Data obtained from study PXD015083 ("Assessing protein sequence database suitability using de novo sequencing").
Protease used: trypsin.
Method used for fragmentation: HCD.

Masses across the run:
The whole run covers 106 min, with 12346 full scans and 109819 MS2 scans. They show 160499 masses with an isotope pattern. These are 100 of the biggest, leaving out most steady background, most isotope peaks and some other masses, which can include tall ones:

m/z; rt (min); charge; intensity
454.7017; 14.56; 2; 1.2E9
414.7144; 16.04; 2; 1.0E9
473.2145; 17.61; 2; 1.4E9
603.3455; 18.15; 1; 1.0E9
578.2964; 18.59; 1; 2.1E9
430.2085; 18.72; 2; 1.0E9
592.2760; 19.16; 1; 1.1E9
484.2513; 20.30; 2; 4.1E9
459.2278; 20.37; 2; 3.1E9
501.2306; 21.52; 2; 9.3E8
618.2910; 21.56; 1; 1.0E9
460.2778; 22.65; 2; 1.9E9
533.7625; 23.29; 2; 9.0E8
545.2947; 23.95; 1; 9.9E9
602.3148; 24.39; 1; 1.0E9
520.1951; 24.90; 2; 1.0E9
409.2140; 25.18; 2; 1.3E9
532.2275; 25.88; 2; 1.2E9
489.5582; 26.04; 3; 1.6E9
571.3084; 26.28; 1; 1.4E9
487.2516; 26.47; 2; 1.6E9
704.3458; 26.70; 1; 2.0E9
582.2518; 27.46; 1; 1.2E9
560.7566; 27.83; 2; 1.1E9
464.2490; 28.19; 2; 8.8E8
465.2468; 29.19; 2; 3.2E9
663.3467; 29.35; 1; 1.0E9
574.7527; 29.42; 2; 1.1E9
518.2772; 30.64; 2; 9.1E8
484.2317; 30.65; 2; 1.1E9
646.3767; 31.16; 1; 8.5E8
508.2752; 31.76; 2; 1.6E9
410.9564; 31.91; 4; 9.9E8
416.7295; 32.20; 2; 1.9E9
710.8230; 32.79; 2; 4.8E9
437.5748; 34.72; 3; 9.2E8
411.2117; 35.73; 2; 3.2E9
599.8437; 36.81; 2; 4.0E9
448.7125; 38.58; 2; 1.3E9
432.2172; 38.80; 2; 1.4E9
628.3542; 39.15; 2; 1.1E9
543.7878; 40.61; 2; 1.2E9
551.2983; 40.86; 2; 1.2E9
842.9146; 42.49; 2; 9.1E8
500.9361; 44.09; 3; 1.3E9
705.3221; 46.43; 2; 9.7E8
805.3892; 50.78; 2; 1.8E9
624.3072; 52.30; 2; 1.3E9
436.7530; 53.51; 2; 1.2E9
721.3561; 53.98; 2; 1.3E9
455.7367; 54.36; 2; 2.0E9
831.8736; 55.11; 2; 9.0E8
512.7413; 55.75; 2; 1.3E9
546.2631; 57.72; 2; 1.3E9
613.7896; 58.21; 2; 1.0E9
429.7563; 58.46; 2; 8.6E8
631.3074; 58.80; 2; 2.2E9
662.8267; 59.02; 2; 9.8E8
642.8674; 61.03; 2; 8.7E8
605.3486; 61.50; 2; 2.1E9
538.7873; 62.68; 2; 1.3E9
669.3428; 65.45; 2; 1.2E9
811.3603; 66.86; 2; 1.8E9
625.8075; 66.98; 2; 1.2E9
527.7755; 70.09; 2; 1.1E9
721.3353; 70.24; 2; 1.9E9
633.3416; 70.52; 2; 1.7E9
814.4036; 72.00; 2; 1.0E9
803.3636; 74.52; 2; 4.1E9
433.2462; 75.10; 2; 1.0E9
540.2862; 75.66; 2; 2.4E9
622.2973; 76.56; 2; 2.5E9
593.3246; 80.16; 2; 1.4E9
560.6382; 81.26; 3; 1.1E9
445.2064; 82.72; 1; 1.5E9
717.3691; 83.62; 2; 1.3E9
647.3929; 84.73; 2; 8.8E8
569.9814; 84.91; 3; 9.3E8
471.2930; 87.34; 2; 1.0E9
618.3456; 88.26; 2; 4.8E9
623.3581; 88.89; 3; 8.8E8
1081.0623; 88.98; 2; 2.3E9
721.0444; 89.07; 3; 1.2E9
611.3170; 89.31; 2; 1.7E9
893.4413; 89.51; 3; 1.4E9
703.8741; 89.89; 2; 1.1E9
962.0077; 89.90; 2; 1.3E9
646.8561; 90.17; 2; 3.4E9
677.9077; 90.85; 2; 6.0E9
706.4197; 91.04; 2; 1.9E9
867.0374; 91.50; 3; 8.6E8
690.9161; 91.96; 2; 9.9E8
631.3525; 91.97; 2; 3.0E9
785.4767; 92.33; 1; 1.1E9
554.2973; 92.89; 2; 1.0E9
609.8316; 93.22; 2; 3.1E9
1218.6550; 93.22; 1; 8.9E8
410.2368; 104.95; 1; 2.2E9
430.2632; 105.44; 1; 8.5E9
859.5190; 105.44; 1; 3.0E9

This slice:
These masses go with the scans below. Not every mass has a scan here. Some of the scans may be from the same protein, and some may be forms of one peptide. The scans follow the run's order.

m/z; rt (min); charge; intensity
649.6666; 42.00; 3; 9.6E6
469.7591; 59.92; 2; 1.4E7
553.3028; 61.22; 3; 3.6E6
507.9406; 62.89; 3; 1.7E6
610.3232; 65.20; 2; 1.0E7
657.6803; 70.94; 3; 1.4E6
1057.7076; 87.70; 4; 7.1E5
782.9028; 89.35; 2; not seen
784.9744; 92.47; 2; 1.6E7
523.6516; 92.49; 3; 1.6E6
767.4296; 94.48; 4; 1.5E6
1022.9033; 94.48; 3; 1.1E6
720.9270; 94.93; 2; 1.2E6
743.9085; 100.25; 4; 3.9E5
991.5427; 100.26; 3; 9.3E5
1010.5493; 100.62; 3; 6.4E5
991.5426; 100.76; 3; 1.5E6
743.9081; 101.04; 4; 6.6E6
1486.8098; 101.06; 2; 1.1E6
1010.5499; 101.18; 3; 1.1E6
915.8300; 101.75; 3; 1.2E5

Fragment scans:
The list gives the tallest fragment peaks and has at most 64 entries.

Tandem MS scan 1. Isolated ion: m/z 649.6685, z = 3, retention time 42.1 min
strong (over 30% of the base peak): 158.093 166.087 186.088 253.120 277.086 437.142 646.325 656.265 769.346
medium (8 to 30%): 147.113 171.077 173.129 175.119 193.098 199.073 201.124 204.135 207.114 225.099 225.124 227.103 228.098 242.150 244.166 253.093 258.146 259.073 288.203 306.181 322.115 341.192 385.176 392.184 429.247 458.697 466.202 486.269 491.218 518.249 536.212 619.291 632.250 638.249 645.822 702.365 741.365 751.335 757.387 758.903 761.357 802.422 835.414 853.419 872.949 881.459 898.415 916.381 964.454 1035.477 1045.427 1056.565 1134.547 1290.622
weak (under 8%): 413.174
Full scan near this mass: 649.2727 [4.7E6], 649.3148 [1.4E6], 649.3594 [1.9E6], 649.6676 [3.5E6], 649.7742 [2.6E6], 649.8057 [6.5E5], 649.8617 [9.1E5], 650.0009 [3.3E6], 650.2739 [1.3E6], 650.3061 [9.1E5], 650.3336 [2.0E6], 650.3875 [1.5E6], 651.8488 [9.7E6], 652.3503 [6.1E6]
Fragment ions:
- a2+, 158.093
- y1+, 175.119
- b2+, 186.088
- y2+, 288.203
- y14-NH3++, 872.949
- y14++, 881.459
- b8+, 916.381
- b9+, 1045.427
Top candidate: NAMNELQDELMTIRLR
Estimated confidence: unlikely, 30%
Other possibilities: ELATQ[Deamidated]IYDEAKKFAYR (unlikely, 10%)

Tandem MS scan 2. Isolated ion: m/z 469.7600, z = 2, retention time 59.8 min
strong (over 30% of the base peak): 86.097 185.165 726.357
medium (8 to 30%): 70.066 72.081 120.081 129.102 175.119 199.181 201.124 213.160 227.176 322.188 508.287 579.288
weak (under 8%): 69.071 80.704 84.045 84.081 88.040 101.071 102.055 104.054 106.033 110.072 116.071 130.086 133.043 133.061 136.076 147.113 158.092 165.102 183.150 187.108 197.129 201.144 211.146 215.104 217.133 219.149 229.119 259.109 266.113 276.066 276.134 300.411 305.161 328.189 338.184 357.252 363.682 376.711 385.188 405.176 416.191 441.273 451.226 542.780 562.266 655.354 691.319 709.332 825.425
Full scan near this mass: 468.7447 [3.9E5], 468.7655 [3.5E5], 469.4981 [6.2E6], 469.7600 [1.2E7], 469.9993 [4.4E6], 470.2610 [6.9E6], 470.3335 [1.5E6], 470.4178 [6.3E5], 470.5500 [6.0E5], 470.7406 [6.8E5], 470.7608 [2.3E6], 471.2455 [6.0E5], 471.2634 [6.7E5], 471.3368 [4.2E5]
Fragment ions:
- imm. V, 72.081
- imm. E-H2O, 84.045
- imm. L/I, 86.097
- imm. Q, 101.071
- imm. E, 102.055
- imm. F, 120.081
- y1-NH3+, 158.092
- y1+, 175.119
- a2+, 185.165
- b2+, 213.160
- internal FQ, 276.134
- y2-NH3+, 305.161
- y2+, 322.188
- y5++, 363.682
- internal FQE, 405.176
- y3+, 451.226
- y4-NH3+, 562.266
- y4+, 579.288
- y5-NH3+, 709.332
- y5+, 726.357
- y6+, 825.425
Top candidate: IVFQEFR
Estimated confidence: probable, 95%
Other possibilities: -

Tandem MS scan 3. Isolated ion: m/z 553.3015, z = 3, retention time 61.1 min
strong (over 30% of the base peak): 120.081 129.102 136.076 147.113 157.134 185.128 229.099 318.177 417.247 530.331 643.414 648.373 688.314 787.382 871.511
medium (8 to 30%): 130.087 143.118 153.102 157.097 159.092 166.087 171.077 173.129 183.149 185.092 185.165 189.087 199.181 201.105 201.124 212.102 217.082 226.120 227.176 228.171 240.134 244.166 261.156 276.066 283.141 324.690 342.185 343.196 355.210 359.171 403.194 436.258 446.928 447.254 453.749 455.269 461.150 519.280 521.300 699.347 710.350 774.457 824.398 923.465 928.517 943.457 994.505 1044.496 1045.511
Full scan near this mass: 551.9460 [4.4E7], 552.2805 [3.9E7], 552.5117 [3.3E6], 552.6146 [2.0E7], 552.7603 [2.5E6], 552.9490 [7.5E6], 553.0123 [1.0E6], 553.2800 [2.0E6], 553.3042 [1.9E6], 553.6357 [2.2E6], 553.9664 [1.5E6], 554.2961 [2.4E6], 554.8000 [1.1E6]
Fragment ions: no ion series assigned
Top candidate: unknown

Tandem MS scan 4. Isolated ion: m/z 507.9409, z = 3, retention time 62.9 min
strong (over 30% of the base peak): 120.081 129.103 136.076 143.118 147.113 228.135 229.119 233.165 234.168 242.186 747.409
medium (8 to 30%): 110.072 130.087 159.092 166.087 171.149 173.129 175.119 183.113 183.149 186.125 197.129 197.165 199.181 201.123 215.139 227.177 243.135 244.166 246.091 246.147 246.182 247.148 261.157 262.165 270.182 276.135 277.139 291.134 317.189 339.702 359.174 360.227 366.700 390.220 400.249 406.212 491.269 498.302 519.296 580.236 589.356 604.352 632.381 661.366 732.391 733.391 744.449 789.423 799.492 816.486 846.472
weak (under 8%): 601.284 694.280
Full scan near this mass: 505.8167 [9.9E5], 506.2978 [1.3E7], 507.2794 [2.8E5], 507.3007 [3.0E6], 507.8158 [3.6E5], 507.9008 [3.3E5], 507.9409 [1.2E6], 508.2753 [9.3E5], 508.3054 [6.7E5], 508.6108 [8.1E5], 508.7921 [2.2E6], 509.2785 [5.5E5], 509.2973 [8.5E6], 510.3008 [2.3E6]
Fragment ions:
- y1-H2O+, 129.103
- y1-NH3+, 130.087
- imm. Y, 136.076
- y1+, 147.113
- a2+, 199.181
- b2+, 227.177
- y2+, 246.182
- y3+, 360.227
- y4+, 491.269
- b4+, 498.302
- y5+, 604.352
- b5+, 661.366
- y6+, 733.391
- b6+, 789.423
Top candidate: LLRDYQELMNVK
Estimated confidence: confident, 99%
Other possibilities: -

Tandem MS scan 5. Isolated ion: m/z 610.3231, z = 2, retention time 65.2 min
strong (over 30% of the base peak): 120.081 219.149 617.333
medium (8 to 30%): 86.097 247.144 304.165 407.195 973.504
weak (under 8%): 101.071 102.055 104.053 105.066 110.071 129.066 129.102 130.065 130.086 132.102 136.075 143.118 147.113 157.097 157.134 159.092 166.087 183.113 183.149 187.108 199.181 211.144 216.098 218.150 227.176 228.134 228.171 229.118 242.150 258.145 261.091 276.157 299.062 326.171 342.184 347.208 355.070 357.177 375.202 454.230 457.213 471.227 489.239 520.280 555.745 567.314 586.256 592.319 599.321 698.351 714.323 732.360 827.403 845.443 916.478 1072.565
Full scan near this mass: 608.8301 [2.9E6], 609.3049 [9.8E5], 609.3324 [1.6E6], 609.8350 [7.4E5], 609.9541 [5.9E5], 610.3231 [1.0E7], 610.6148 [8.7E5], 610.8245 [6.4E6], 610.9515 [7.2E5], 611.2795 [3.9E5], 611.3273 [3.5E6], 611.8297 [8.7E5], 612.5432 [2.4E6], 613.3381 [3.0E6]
Fragment ions: no ion series assigned
Top candidate: no reliable match

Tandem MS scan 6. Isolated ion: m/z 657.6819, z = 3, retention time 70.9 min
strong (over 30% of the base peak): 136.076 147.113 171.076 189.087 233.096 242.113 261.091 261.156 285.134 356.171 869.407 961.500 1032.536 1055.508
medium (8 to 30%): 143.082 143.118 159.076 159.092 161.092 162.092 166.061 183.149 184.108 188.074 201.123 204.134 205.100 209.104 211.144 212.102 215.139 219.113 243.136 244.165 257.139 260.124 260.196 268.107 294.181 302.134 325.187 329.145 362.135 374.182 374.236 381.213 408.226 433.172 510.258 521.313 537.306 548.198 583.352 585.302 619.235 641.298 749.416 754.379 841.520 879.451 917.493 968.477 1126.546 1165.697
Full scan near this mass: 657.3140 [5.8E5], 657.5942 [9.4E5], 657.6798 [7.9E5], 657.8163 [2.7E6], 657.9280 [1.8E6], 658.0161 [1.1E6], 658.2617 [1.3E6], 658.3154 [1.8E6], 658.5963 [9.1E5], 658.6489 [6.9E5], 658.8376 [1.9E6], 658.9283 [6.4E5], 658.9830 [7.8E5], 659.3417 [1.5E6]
Fragment ions: no ion series assigned
Top candidate: no peptide assigned

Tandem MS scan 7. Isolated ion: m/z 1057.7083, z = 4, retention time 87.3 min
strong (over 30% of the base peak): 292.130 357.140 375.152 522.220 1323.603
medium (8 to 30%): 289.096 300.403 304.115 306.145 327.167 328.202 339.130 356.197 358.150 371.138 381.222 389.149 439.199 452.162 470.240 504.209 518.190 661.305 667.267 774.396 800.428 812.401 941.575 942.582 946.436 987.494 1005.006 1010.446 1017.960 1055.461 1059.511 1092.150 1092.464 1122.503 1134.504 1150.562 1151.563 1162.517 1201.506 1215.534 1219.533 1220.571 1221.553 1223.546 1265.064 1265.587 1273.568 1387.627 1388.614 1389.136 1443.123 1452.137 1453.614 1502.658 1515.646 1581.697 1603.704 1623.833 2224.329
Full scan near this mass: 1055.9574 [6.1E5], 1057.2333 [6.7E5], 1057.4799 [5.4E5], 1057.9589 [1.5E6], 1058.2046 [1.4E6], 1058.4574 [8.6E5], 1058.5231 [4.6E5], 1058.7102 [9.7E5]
Fragment ions: no ion series assigned
Top candidate: not identified

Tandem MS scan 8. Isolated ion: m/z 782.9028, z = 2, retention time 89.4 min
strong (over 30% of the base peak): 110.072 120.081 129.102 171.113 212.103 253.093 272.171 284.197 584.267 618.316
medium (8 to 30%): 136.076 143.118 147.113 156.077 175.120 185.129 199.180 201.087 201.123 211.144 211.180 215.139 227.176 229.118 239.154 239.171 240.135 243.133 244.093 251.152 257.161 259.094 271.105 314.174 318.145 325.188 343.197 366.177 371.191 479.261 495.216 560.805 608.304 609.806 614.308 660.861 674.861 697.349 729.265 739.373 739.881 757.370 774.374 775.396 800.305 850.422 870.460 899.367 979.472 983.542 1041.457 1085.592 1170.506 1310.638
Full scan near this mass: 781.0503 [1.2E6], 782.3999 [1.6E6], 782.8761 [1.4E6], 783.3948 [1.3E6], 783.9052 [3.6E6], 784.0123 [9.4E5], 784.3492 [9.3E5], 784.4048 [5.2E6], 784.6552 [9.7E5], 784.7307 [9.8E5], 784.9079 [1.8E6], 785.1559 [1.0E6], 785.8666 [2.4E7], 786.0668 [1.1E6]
Fragment ions:
- imm. Y, 136.076
- y1+, 175.120
- b2-H2O+, 239.154
- b2-NH3+, 240.135
- b2+, 257.161
- y2+, 272.171
- b6-H2O+, 739.373
- b6+, 757.370
- b7+, 870.460
Top candidate: QKELEEIYM[Oxidation]LPR
Estimated confidence: probable, 90%
Other possibilities: -

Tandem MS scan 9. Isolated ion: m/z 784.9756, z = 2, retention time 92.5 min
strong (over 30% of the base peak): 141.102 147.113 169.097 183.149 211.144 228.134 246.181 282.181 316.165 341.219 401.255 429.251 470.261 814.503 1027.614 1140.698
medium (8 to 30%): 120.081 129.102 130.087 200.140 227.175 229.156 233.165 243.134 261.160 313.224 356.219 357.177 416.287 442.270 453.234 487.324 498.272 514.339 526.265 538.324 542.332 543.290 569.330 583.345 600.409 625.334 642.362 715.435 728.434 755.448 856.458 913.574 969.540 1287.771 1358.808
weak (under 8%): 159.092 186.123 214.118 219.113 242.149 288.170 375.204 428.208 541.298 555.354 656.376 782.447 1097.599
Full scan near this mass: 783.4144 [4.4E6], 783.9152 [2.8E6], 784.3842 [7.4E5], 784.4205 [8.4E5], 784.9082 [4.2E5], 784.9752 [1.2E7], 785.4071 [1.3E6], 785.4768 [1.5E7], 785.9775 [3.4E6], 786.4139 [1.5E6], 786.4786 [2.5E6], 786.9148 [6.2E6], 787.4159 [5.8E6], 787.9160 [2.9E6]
Fragment ions:
- imm. F, 120.081
- y1-H2O+, 129.102
- y1-NH3+, 130.087
- internal PA-CO, 141.102
- y1+, 147.113
- internal PA, 169.097
- a2+, 183.149
- internal NV-CO, 186.123
- internal LN-CO, 200.140
- b2+, 211.144
- internal NV, 214.118
- internal AF, 219.113
- internal LN, 228.134
- y2-NH3+, 229.156
- internal FL-CO, 233.165
- internal IAG, 242.149
- y2+, 246.181
- internal FL, 261.160
- b3+, 282.181
- internal PAF, 316.165
- internal AGLV, 341.219
- internal DIAG, 357.177
- internal FLN, 375.204
- a4+, 401.255
- y4+, 416.287
- b4+, 429.251
- y5+, 487.324
- a5+, 514.339
- b5+, 542.332
- internal PAFLN, 543.290
- y6+, 600.409
- internal PAFLNV, 642.362
- b6+, 656.376
- y7+, 715.435
- y14++, 728.434
- b7+, 755.448
- y8+, 814.503
- y9+, 913.574
- b9+, 969.540
- y10+, 1027.614
- y11+, 1140.698
- y12+, 1287.771
- y13+, 1358.808
Top candidate: IPAFLNVVDIAGLVK
Estimated confidence: confident, 99%
Other possibilities: -

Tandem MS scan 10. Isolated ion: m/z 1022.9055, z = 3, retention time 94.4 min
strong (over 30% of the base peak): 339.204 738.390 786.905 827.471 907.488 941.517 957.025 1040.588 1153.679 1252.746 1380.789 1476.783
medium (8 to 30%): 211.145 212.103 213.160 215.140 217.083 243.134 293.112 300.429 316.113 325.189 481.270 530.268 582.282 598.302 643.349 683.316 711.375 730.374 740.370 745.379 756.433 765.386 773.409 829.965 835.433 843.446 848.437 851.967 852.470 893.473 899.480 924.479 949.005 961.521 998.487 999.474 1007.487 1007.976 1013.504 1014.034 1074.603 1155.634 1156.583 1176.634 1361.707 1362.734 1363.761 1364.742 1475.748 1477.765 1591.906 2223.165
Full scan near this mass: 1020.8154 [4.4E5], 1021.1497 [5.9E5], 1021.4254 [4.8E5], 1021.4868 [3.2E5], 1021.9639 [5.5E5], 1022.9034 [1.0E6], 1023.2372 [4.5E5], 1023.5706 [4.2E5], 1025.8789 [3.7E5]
Fragment ions:
- internal PL, 211.145
- internal NP, 212.103
- internal VL, 213.160
- internal LT, 215.140
- internal EI, 243.134
- internal NPL, 325.189
- internal PLQ, 339.204
- b8++, 481.270
- y5+, 530.268
- b5+, 598.302
- y6+, 643.349
- b6+, 711.375
- b13++, 738.390
- y7+, 756.433
- b14++, 786.905
- y8+, 827.471
- b15++, 843.446
- b7+, 848.437
- b16++, 907.488
- y9-NH3+, 924.479
- y9+, 941.517
- b17++, 957.025
- b8+, 961.521
- y10+, 1040.588
- b9+, 1074.603
- y11+, 1153.679
- b21++, 1155.634
- y12+, 1252.746
- b12+, 1361.707
- y13-NH3+, 1363.761
- y13+, 1380.789
- b13+, 1475.748
Top candidate: HAFEIIHLLTGENPLQVLVNAIINSGPR selected as M+1
Estimated confidence: probable, 90%
Other possibilities: -

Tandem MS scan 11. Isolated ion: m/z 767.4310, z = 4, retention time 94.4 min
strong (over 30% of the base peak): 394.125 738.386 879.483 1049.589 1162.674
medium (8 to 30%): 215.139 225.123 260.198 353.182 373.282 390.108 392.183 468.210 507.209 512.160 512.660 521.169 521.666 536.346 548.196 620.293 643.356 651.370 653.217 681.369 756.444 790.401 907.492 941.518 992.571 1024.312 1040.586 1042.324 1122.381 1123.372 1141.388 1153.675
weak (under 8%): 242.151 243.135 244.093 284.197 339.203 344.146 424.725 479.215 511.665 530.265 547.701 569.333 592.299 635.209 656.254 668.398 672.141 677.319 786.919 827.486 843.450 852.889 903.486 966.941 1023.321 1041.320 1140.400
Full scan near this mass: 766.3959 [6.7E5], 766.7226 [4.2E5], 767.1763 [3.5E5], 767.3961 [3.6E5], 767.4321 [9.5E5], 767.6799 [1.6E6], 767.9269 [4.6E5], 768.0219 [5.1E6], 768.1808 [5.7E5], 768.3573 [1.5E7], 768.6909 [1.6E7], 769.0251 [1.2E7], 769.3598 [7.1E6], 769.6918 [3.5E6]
Fragment ions:
- internal PLQ, 339.203
- b7++, 424.725
- y5+, 530.265
- y6+, 643.356
- b12++, 681.369
- b13++, 738.386
- y7+, 756.444
- b14++, 786.919
- y8+, 827.486
- b15++, 843.450
- b16++, 907.492
- y9+, 941.518
- y10+, 1040.586
- y11+, 1153.675
Top candidate: HAFEIIHLLTGENPLQVLVNAIINSGPR selected as M+1
Estimated confidence: probable, 90%
Other possibilities: -

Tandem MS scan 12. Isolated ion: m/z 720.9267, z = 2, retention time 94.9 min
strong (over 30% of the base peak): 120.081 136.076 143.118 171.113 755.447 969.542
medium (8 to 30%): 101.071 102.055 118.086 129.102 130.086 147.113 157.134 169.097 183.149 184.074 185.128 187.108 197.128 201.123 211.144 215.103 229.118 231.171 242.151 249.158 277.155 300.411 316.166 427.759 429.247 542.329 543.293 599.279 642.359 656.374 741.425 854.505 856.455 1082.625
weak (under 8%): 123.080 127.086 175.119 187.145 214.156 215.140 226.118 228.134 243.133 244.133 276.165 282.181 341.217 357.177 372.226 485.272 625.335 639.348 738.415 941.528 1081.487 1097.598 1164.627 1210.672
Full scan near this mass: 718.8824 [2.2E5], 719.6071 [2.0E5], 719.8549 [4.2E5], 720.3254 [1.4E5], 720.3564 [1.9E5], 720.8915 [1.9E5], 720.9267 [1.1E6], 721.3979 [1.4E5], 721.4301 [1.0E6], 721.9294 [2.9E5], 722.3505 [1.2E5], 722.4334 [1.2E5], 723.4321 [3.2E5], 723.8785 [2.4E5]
Against scan 9, this peptide measures about 128.10 Da lighter. The peaks in common include that scan's b2+, b3+, b4+, b5+, b6+, b7+ and b9+. Shifted by that mass: that scan's y2+ to 118.086 (y1+ here).
Fragment ions:
- y1+, 118.086
- imm. F, 120.081
- a2+, 183.149
- b2+, 211.144
- y2+, 231.171
- internal IAG, 242.151
- b3+, 282.181
- internal PAF, 316.166
- y4-H2O+, 341.217
- internal DIAG, 357.177
- b4+, 429.247
- b5+, 542.329
- internal PAFLN, 543.293
- b6-NH3+, 639.348
- internal PAFLNV, 642.359
- b6+, 656.374
- b7-NH3+, 738.415
- b7+, 755.447
- b8+, 854.505
- b9+, 969.542
- b10+, 1082.625
- b12+, 1210.672
Top candidate: IPAFLNVVDIAGLV
Estimated confidence: confident, 99%
Other possibilities: -

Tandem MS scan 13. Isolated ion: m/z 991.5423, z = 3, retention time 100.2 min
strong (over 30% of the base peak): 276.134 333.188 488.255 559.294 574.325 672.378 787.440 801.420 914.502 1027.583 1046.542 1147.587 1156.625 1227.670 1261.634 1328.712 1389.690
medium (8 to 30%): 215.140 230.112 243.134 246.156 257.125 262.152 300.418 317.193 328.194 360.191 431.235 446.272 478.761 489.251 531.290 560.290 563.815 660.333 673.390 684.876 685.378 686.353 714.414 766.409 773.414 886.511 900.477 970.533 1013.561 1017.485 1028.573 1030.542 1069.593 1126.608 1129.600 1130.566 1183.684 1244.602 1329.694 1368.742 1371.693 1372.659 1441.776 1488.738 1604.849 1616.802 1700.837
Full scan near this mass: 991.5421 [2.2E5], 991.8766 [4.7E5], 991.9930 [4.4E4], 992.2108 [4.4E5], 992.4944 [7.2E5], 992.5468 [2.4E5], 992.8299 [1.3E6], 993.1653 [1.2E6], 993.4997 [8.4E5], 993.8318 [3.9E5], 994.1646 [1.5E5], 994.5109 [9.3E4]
Fragment ions:
- y2+, 246.156
- internal NAA, 257.125
- y3+, 317.193
- internal PVY, 360.191
- y4+, 431.235
- y5+, 488.255
- y6+, 559.294
- y7+, 672.378
- y8+, 801.420
- y9+, 914.502
- b11+, 970.533
- y10+, 1027.583
- y19-H2O++, 1028.573
- b12+, 1069.593
- y11+, 1156.625
- y12+, 1227.670
- y13+, 1328.712
- b14+, 1368.742
- y14+, 1441.776
- y15+, 1604.849
Top candidate: VGAGAPVYLAAVLWYLTAEILELAGNAAR
Estimated confidence: confident, 99%
Other possibilities: -

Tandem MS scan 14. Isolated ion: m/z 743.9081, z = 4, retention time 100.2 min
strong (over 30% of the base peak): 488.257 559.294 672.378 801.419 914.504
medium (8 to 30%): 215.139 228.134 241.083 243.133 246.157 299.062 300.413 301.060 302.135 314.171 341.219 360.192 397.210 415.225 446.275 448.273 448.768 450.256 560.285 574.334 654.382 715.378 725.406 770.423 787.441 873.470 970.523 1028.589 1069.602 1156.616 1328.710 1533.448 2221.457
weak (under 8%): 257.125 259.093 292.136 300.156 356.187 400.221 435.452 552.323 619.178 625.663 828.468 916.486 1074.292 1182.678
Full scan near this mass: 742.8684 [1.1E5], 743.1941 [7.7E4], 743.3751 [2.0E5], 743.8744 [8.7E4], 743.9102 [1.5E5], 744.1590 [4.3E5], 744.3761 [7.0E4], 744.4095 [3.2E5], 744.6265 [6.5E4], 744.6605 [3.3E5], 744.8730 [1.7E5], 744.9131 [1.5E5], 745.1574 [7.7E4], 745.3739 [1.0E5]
Same neutral mass as scan 13, at another charge and at about the same time. Shared peaks include scan 13's y2+, y5+, y6+, y7+, y8+, y9+, y11+ and y13+.
Fragment ions:
- internal LT, 215.139
- b3+, 228.134
- internal EI, 243.133
- y2+, 246.157
- internal NAA, 257.125
- internal TAE, 302.135
- internal AEI, 314.171
- b5+, 356.187
- internal PVY, 360.192
- y5+, 488.257
- b7+, 552.323
- y6+, 559.294
- y7+, 672.378
- b8+, 715.378
- y8+, 801.419
- b9+, 828.468
- y9+, 914.504
- b11+, 970.523
- b12+, 1069.602
- y11+, 1156.616
- b13+, 1182.678
- y13+, 1328.710
Top candidate: VGAGAPVYLAAVLWYLTAEILELAGNAAR
Estimated confidence: confident, 99%
Other possibilities: -

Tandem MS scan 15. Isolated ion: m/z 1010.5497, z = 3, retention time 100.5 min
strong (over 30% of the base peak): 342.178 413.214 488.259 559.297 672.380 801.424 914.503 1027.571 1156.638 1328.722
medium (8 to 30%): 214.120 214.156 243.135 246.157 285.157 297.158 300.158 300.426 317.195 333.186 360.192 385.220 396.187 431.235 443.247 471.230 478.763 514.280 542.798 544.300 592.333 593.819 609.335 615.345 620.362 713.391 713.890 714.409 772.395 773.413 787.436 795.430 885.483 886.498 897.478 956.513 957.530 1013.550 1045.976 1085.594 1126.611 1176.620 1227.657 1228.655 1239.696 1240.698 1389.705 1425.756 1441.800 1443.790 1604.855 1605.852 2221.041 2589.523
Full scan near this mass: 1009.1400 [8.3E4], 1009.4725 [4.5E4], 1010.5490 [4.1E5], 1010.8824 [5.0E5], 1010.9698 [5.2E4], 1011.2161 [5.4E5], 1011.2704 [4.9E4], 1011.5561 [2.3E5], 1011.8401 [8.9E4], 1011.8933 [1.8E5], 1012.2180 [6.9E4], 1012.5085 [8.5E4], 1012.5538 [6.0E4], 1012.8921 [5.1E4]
Relative to scan 13, this peptide measures about 57.02 Da heavier. Shared peaks include that scan's y7+, y8+, y9+, y11+, y12+, y13+, y14+ and y15+. Shifted by that mass: that scan's b11+ to 1027.571, b12+ to 1126.611.
Fragment ions:
- b2+, 214.120
- internal EI, 243.135
- y2+, 246.157
- b3+, 285.157
- internal AGAP, 297.158
- y3+, 317.195
- b4+, 342.178
- internal PVY, 360.192
- a5+, 385.220
- b5+, 413.214
- y4+, 431.235
- y5-NH3+, 471.230
- y5+, 488.259
- y6+, 559.297
- b7+, 609.335
- y7+, 672.380
- b8+, 772.395
- y8+, 801.424
- b9+, 885.483
- y9-NH3+, 897.478
- y9+, 914.503
- b10+, 956.513
- b11+, 1027.571
- b12+, 1126.611
- y11+, 1156.638
- y12+, 1227.657
- y12+ 13C, 1228.655
- b13+, 1239.696
- b13+ 13C, 1240.698
- y13+, 1328.722
- y14+, 1441.800
- y15+, 1604.855
- y15+ 13C, 1605.852
Top candidate: [Carbamidomethyl]-VGAGAPVYLAAVLWYLTAEILELAGNAAR
Estimated confidence: likely, 70%
Other possibilities: -

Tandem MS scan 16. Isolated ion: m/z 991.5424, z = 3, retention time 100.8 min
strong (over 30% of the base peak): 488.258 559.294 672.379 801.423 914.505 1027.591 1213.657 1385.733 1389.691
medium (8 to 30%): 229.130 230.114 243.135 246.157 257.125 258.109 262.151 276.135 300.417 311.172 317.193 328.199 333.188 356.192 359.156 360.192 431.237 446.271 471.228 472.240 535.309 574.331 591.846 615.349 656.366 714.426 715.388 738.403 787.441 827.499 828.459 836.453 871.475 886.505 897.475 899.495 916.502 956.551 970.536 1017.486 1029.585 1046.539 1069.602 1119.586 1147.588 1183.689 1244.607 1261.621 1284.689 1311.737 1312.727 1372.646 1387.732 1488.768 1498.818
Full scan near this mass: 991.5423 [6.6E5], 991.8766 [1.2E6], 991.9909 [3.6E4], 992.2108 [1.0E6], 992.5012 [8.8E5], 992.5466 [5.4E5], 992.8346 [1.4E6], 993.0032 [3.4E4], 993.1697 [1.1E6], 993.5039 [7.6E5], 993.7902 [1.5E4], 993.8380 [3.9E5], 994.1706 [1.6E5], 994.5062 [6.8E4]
The same precursor as scan 13. Shared peaks include that scan's y3+, y4+, y5+, y6+, y7+, y8+, y9+ and y10+.
Fragment ions:
- y2-NH3+, 229.130
- internal EI, 243.135
- y2+, 246.157
- internal NAA, 257.125
- y3+, 317.193
- a5+, 328.199
- b5+, 356.192
- internal PVY, 360.192
- y4+, 431.237
- y5-NH3+, 471.228
- y5+, 488.258
- y6+, 559.294
- internal PVYLAA, 615.349
- y7+, 672.379
- y8+, 801.423
- b9+, 828.459
- y9-NH3+, 897.475
- b10+, 899.495
- y9+, 914.505
- b11+, 970.536
- y10+, 1027.591
- b12+, 1069.602
Top candidate: VGAGAPVYLAAVLWYLTAEILELAGNAAR
Estimated confidence: confident, 99%
Other possibilities: -

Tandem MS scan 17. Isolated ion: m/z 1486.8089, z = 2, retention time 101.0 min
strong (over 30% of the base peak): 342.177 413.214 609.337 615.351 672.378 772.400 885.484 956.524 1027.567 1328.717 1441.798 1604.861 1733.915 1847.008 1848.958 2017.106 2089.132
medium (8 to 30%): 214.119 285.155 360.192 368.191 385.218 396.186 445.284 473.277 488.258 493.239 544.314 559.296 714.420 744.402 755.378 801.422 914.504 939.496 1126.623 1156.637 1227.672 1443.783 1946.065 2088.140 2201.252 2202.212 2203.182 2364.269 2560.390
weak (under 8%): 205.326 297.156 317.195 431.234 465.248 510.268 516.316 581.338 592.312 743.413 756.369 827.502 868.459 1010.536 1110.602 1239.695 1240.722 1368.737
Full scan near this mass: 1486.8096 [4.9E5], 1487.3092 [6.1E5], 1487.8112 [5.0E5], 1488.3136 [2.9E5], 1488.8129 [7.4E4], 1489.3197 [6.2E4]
The same neutral mass as scan 14, at another charge. Shared peaks include scan 14's y5+, y6+, y7+, y8+, y9+, y11+ and y13+.
Fragment ions:
- b4+, 285.155
- internal AGAP, 297.156
- y3+, 317.195
- internal PVY, 360.192
- y4+, 431.234
- internal PVYL, 473.277
- y5+, 488.258
- internal PVYLA, 544.314
- y6+, 559.296
- internal PVYLAA, 615.351
- y7+, 672.378
- y8+, 801.422
- y9+, 914.504
- y11+, 1156.637
- y12+, 1227.672
- y13+, 1328.717
- y14+, 1441.798
- y15+, 1604.861
- b19+, 1946.065
Top candidate: VGAGAPVYLAAVLWYLTAEILELAGNAAR
Estimated confidence: confident, 99%
Other possibilities: -

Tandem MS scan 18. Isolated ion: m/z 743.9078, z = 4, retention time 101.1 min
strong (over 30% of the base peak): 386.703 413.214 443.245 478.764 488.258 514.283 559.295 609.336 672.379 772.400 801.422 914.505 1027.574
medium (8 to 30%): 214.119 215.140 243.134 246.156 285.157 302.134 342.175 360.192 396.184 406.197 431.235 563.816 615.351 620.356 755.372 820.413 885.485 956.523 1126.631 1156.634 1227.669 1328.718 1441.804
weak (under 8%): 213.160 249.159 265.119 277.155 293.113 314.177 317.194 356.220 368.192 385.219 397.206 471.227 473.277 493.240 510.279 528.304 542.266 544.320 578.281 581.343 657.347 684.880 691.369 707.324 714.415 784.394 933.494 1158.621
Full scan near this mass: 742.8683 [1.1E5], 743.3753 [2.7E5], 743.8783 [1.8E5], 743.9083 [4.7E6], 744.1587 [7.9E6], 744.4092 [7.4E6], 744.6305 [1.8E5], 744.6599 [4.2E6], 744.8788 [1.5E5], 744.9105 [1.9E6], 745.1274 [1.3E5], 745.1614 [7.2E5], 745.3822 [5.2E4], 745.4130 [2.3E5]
The same neutral mass as scan 17, at another charge and at about the same time. Shared peaks include scan 17's y6+, y7+, y8+, y9+, y11+, y12+, y13+ and y14+.
Fragment ions:
- internal VL, 213.160
- internal LT, 215.140
- internal EI, 243.134
- y2+, 246.156
- internal YL-CO, 249.159
- internal YL, 277.155
- b4+, 285.157
- internal TAE, 302.134
- y3+, 317.194
- internal EIL, 356.220
- internal PVY, 360.192
- y4+, 431.235
- y5-NH3+, 471.227
- internal PVYL, 473.277
- y5+, 488.258
- y6-NH3+, 542.266
- y6+, 559.295
- internal PVYLAA, 615.351
- y7+, 672.379
- y8-NH3+, 784.394
- y8+, 801.422
- y9+, 914.505
- y11+, 1156.634
- y12+, 1227.669
- y13+, 1328.718
- y14+, 1441.804
Top candidate: VGAGAPVYLAAVLWYLTAEILELAGNAAR
Estimated confidence: probable, 90%
Other possibilities: -

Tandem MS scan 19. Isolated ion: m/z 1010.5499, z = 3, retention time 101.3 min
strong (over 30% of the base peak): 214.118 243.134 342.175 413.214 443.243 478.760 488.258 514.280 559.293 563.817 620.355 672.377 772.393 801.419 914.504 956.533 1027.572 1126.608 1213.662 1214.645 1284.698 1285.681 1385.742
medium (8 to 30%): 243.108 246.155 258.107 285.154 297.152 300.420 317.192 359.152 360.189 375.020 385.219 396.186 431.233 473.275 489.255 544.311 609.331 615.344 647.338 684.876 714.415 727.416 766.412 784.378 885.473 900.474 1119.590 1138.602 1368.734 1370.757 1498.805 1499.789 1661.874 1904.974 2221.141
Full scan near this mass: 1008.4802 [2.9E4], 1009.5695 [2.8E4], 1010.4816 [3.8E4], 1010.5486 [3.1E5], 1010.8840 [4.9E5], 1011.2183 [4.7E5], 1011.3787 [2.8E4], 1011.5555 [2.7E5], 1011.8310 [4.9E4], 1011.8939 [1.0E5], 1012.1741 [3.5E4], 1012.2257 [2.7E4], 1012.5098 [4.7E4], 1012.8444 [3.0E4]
Against scan 16, the neutral mass is about 57.02 Da heavier. Shared peaks include that scan's y2+, y3+, y4+, y5+, y6+, y7+, y8+ and y9+. Moved by the same mass: that scan's b5+ to 413.214, b9+ to 885.473, b10+ to 956.533, b11+ to 1027.572, b12+ to 1126.608.
Fragment ions:
- b2+, 214.118
- internal AGN, 243.108
- internal EI, 243.134
- y2+, 246.155
- b3+, 285.154
- y3+, 317.192
- b4+, 342.175
- internal PVY, 360.189
- a5+, 385.219
- b5+, 413.214
- y4+, 431.233
- internal PVYL, 473.275
- y5+, 488.258
- internal PVYLA, 544.311
- y6+, 559.293
- b7+, 609.331
- internal PVYLAA, 615.344
- y7+, 672.377
- b8+, 772.393
- y8+, 801.419
- b9+, 885.473
- y9+, 914.504
- b10+, 956.533
- b11+, 1027.572
- b12+, 1126.608
- y11-H2O+, 1138.602
Top candidate: [Carbamidomethyl]-VGAGAPVYLAAVLWYLTAEILELAGNAAR
Estimated confidence: likely, 75%
Other possibilities: -

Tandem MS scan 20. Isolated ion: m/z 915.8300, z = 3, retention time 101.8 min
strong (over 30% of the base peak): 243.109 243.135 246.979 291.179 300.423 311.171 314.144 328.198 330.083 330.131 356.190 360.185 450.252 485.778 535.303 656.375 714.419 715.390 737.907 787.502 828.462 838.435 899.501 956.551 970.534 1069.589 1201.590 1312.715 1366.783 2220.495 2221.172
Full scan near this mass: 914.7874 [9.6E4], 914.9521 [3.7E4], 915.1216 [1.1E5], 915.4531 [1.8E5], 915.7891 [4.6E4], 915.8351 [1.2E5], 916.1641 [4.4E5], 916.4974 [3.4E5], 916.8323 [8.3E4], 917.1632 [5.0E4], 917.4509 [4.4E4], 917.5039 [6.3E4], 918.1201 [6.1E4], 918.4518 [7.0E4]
Against scan 14, the neutral mass is about 227.14 Da lighter. Shared peaks include scan 14's b5+, b8+, b9+, b11+ and b12+.
Fragment ions:
- y3-H2O+, 243.109
- y4-H2O+, 314.144
- a5+, 328.198
- b5+, 356.190
- b8+, 715.390
- b9+, 828.462
- b10+, 899.501
- b11+, 970.534
- b12+, 1069.589
Top candidate: VGAGAPVYLAAVLWYLTAEILELAGNA
Estimated confidence: possible, 60%
Other possibilities: -

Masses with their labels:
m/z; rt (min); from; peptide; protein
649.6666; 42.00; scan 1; NAMNELQDELMTIRLR (only a guess); -
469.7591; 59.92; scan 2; IVFQEFR; MYH11 (or a close relative)
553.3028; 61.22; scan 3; not assigned; -
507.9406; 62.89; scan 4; LLRDYQELMNVK; KRT2 of Homo sapiens (or a close relative), a contaminant
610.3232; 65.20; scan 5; not assigned; -
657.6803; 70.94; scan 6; not assigned; -
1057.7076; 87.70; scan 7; not assigned; -
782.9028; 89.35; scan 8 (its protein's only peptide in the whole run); QKELEEIYM[Oxidation]LPR; CHD1 (or a close relative) (rests on one peptide)
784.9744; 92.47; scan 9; IPAFLNVVDIAGLVK; OLA1
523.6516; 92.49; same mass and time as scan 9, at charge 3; IPAFLNVVDIAGLVK; OLA1
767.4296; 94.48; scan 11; HAFEIIHLLTGENPLQVLVNAIINSGPR selected as M+1; RPS5
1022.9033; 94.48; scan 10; HAFEIIHLLTGENPLQVLVNAIINSGPR selected as M+1; RPS5
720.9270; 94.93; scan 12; IPAFLNVVDIAGLV; OLA1
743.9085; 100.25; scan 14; VGAGAPVYLAAVLWYLTAEILELAGNAAR; Histone H2A (A0A452T0S5)
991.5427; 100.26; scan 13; VGAGAPVYLAAVLWYLTAEILELAGNAAR; Histone H2A (A0A452T0S5)
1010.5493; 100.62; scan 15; [Carbamidomethyl]-VGAGAPVYLAAVLWYLTAEILELAGNAAR (uncertain); Histone H2A (A0A452T0S5), if the peptide is right
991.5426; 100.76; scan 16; VGAGAPVYLAAVLWYLTAEILELAGNAAR; Histone H2A (A0A452T0S5)
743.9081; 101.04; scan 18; VGAGAPVYLAAVLWYLTAEILELAGNAAR; Histone H2A (A0A452T0S5)
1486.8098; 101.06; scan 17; VGAGAPVYLAAVLWYLTAEILELAGNAAR; Histone H2A (A0A452T0S5)
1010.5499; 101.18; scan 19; [Carbamidomethyl]-VGAGAPVYLAAVLWYLTAEILELAGNAAR (uncertain); Histone H2A (A0A452T0S5), if the peptide is right
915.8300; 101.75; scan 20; VGAGAPVYLAAVLWYLTAEILELAGNA (uncertain); Histone H2A (A0A452T0S5), if the peptide is right

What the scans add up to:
- Scans 9 and 12: 2 peptides of Obg-like ATPase 1 (OLA1, Q9NTK5, Homo sapiens). These scans cover residues 84-98 of its 396 residues.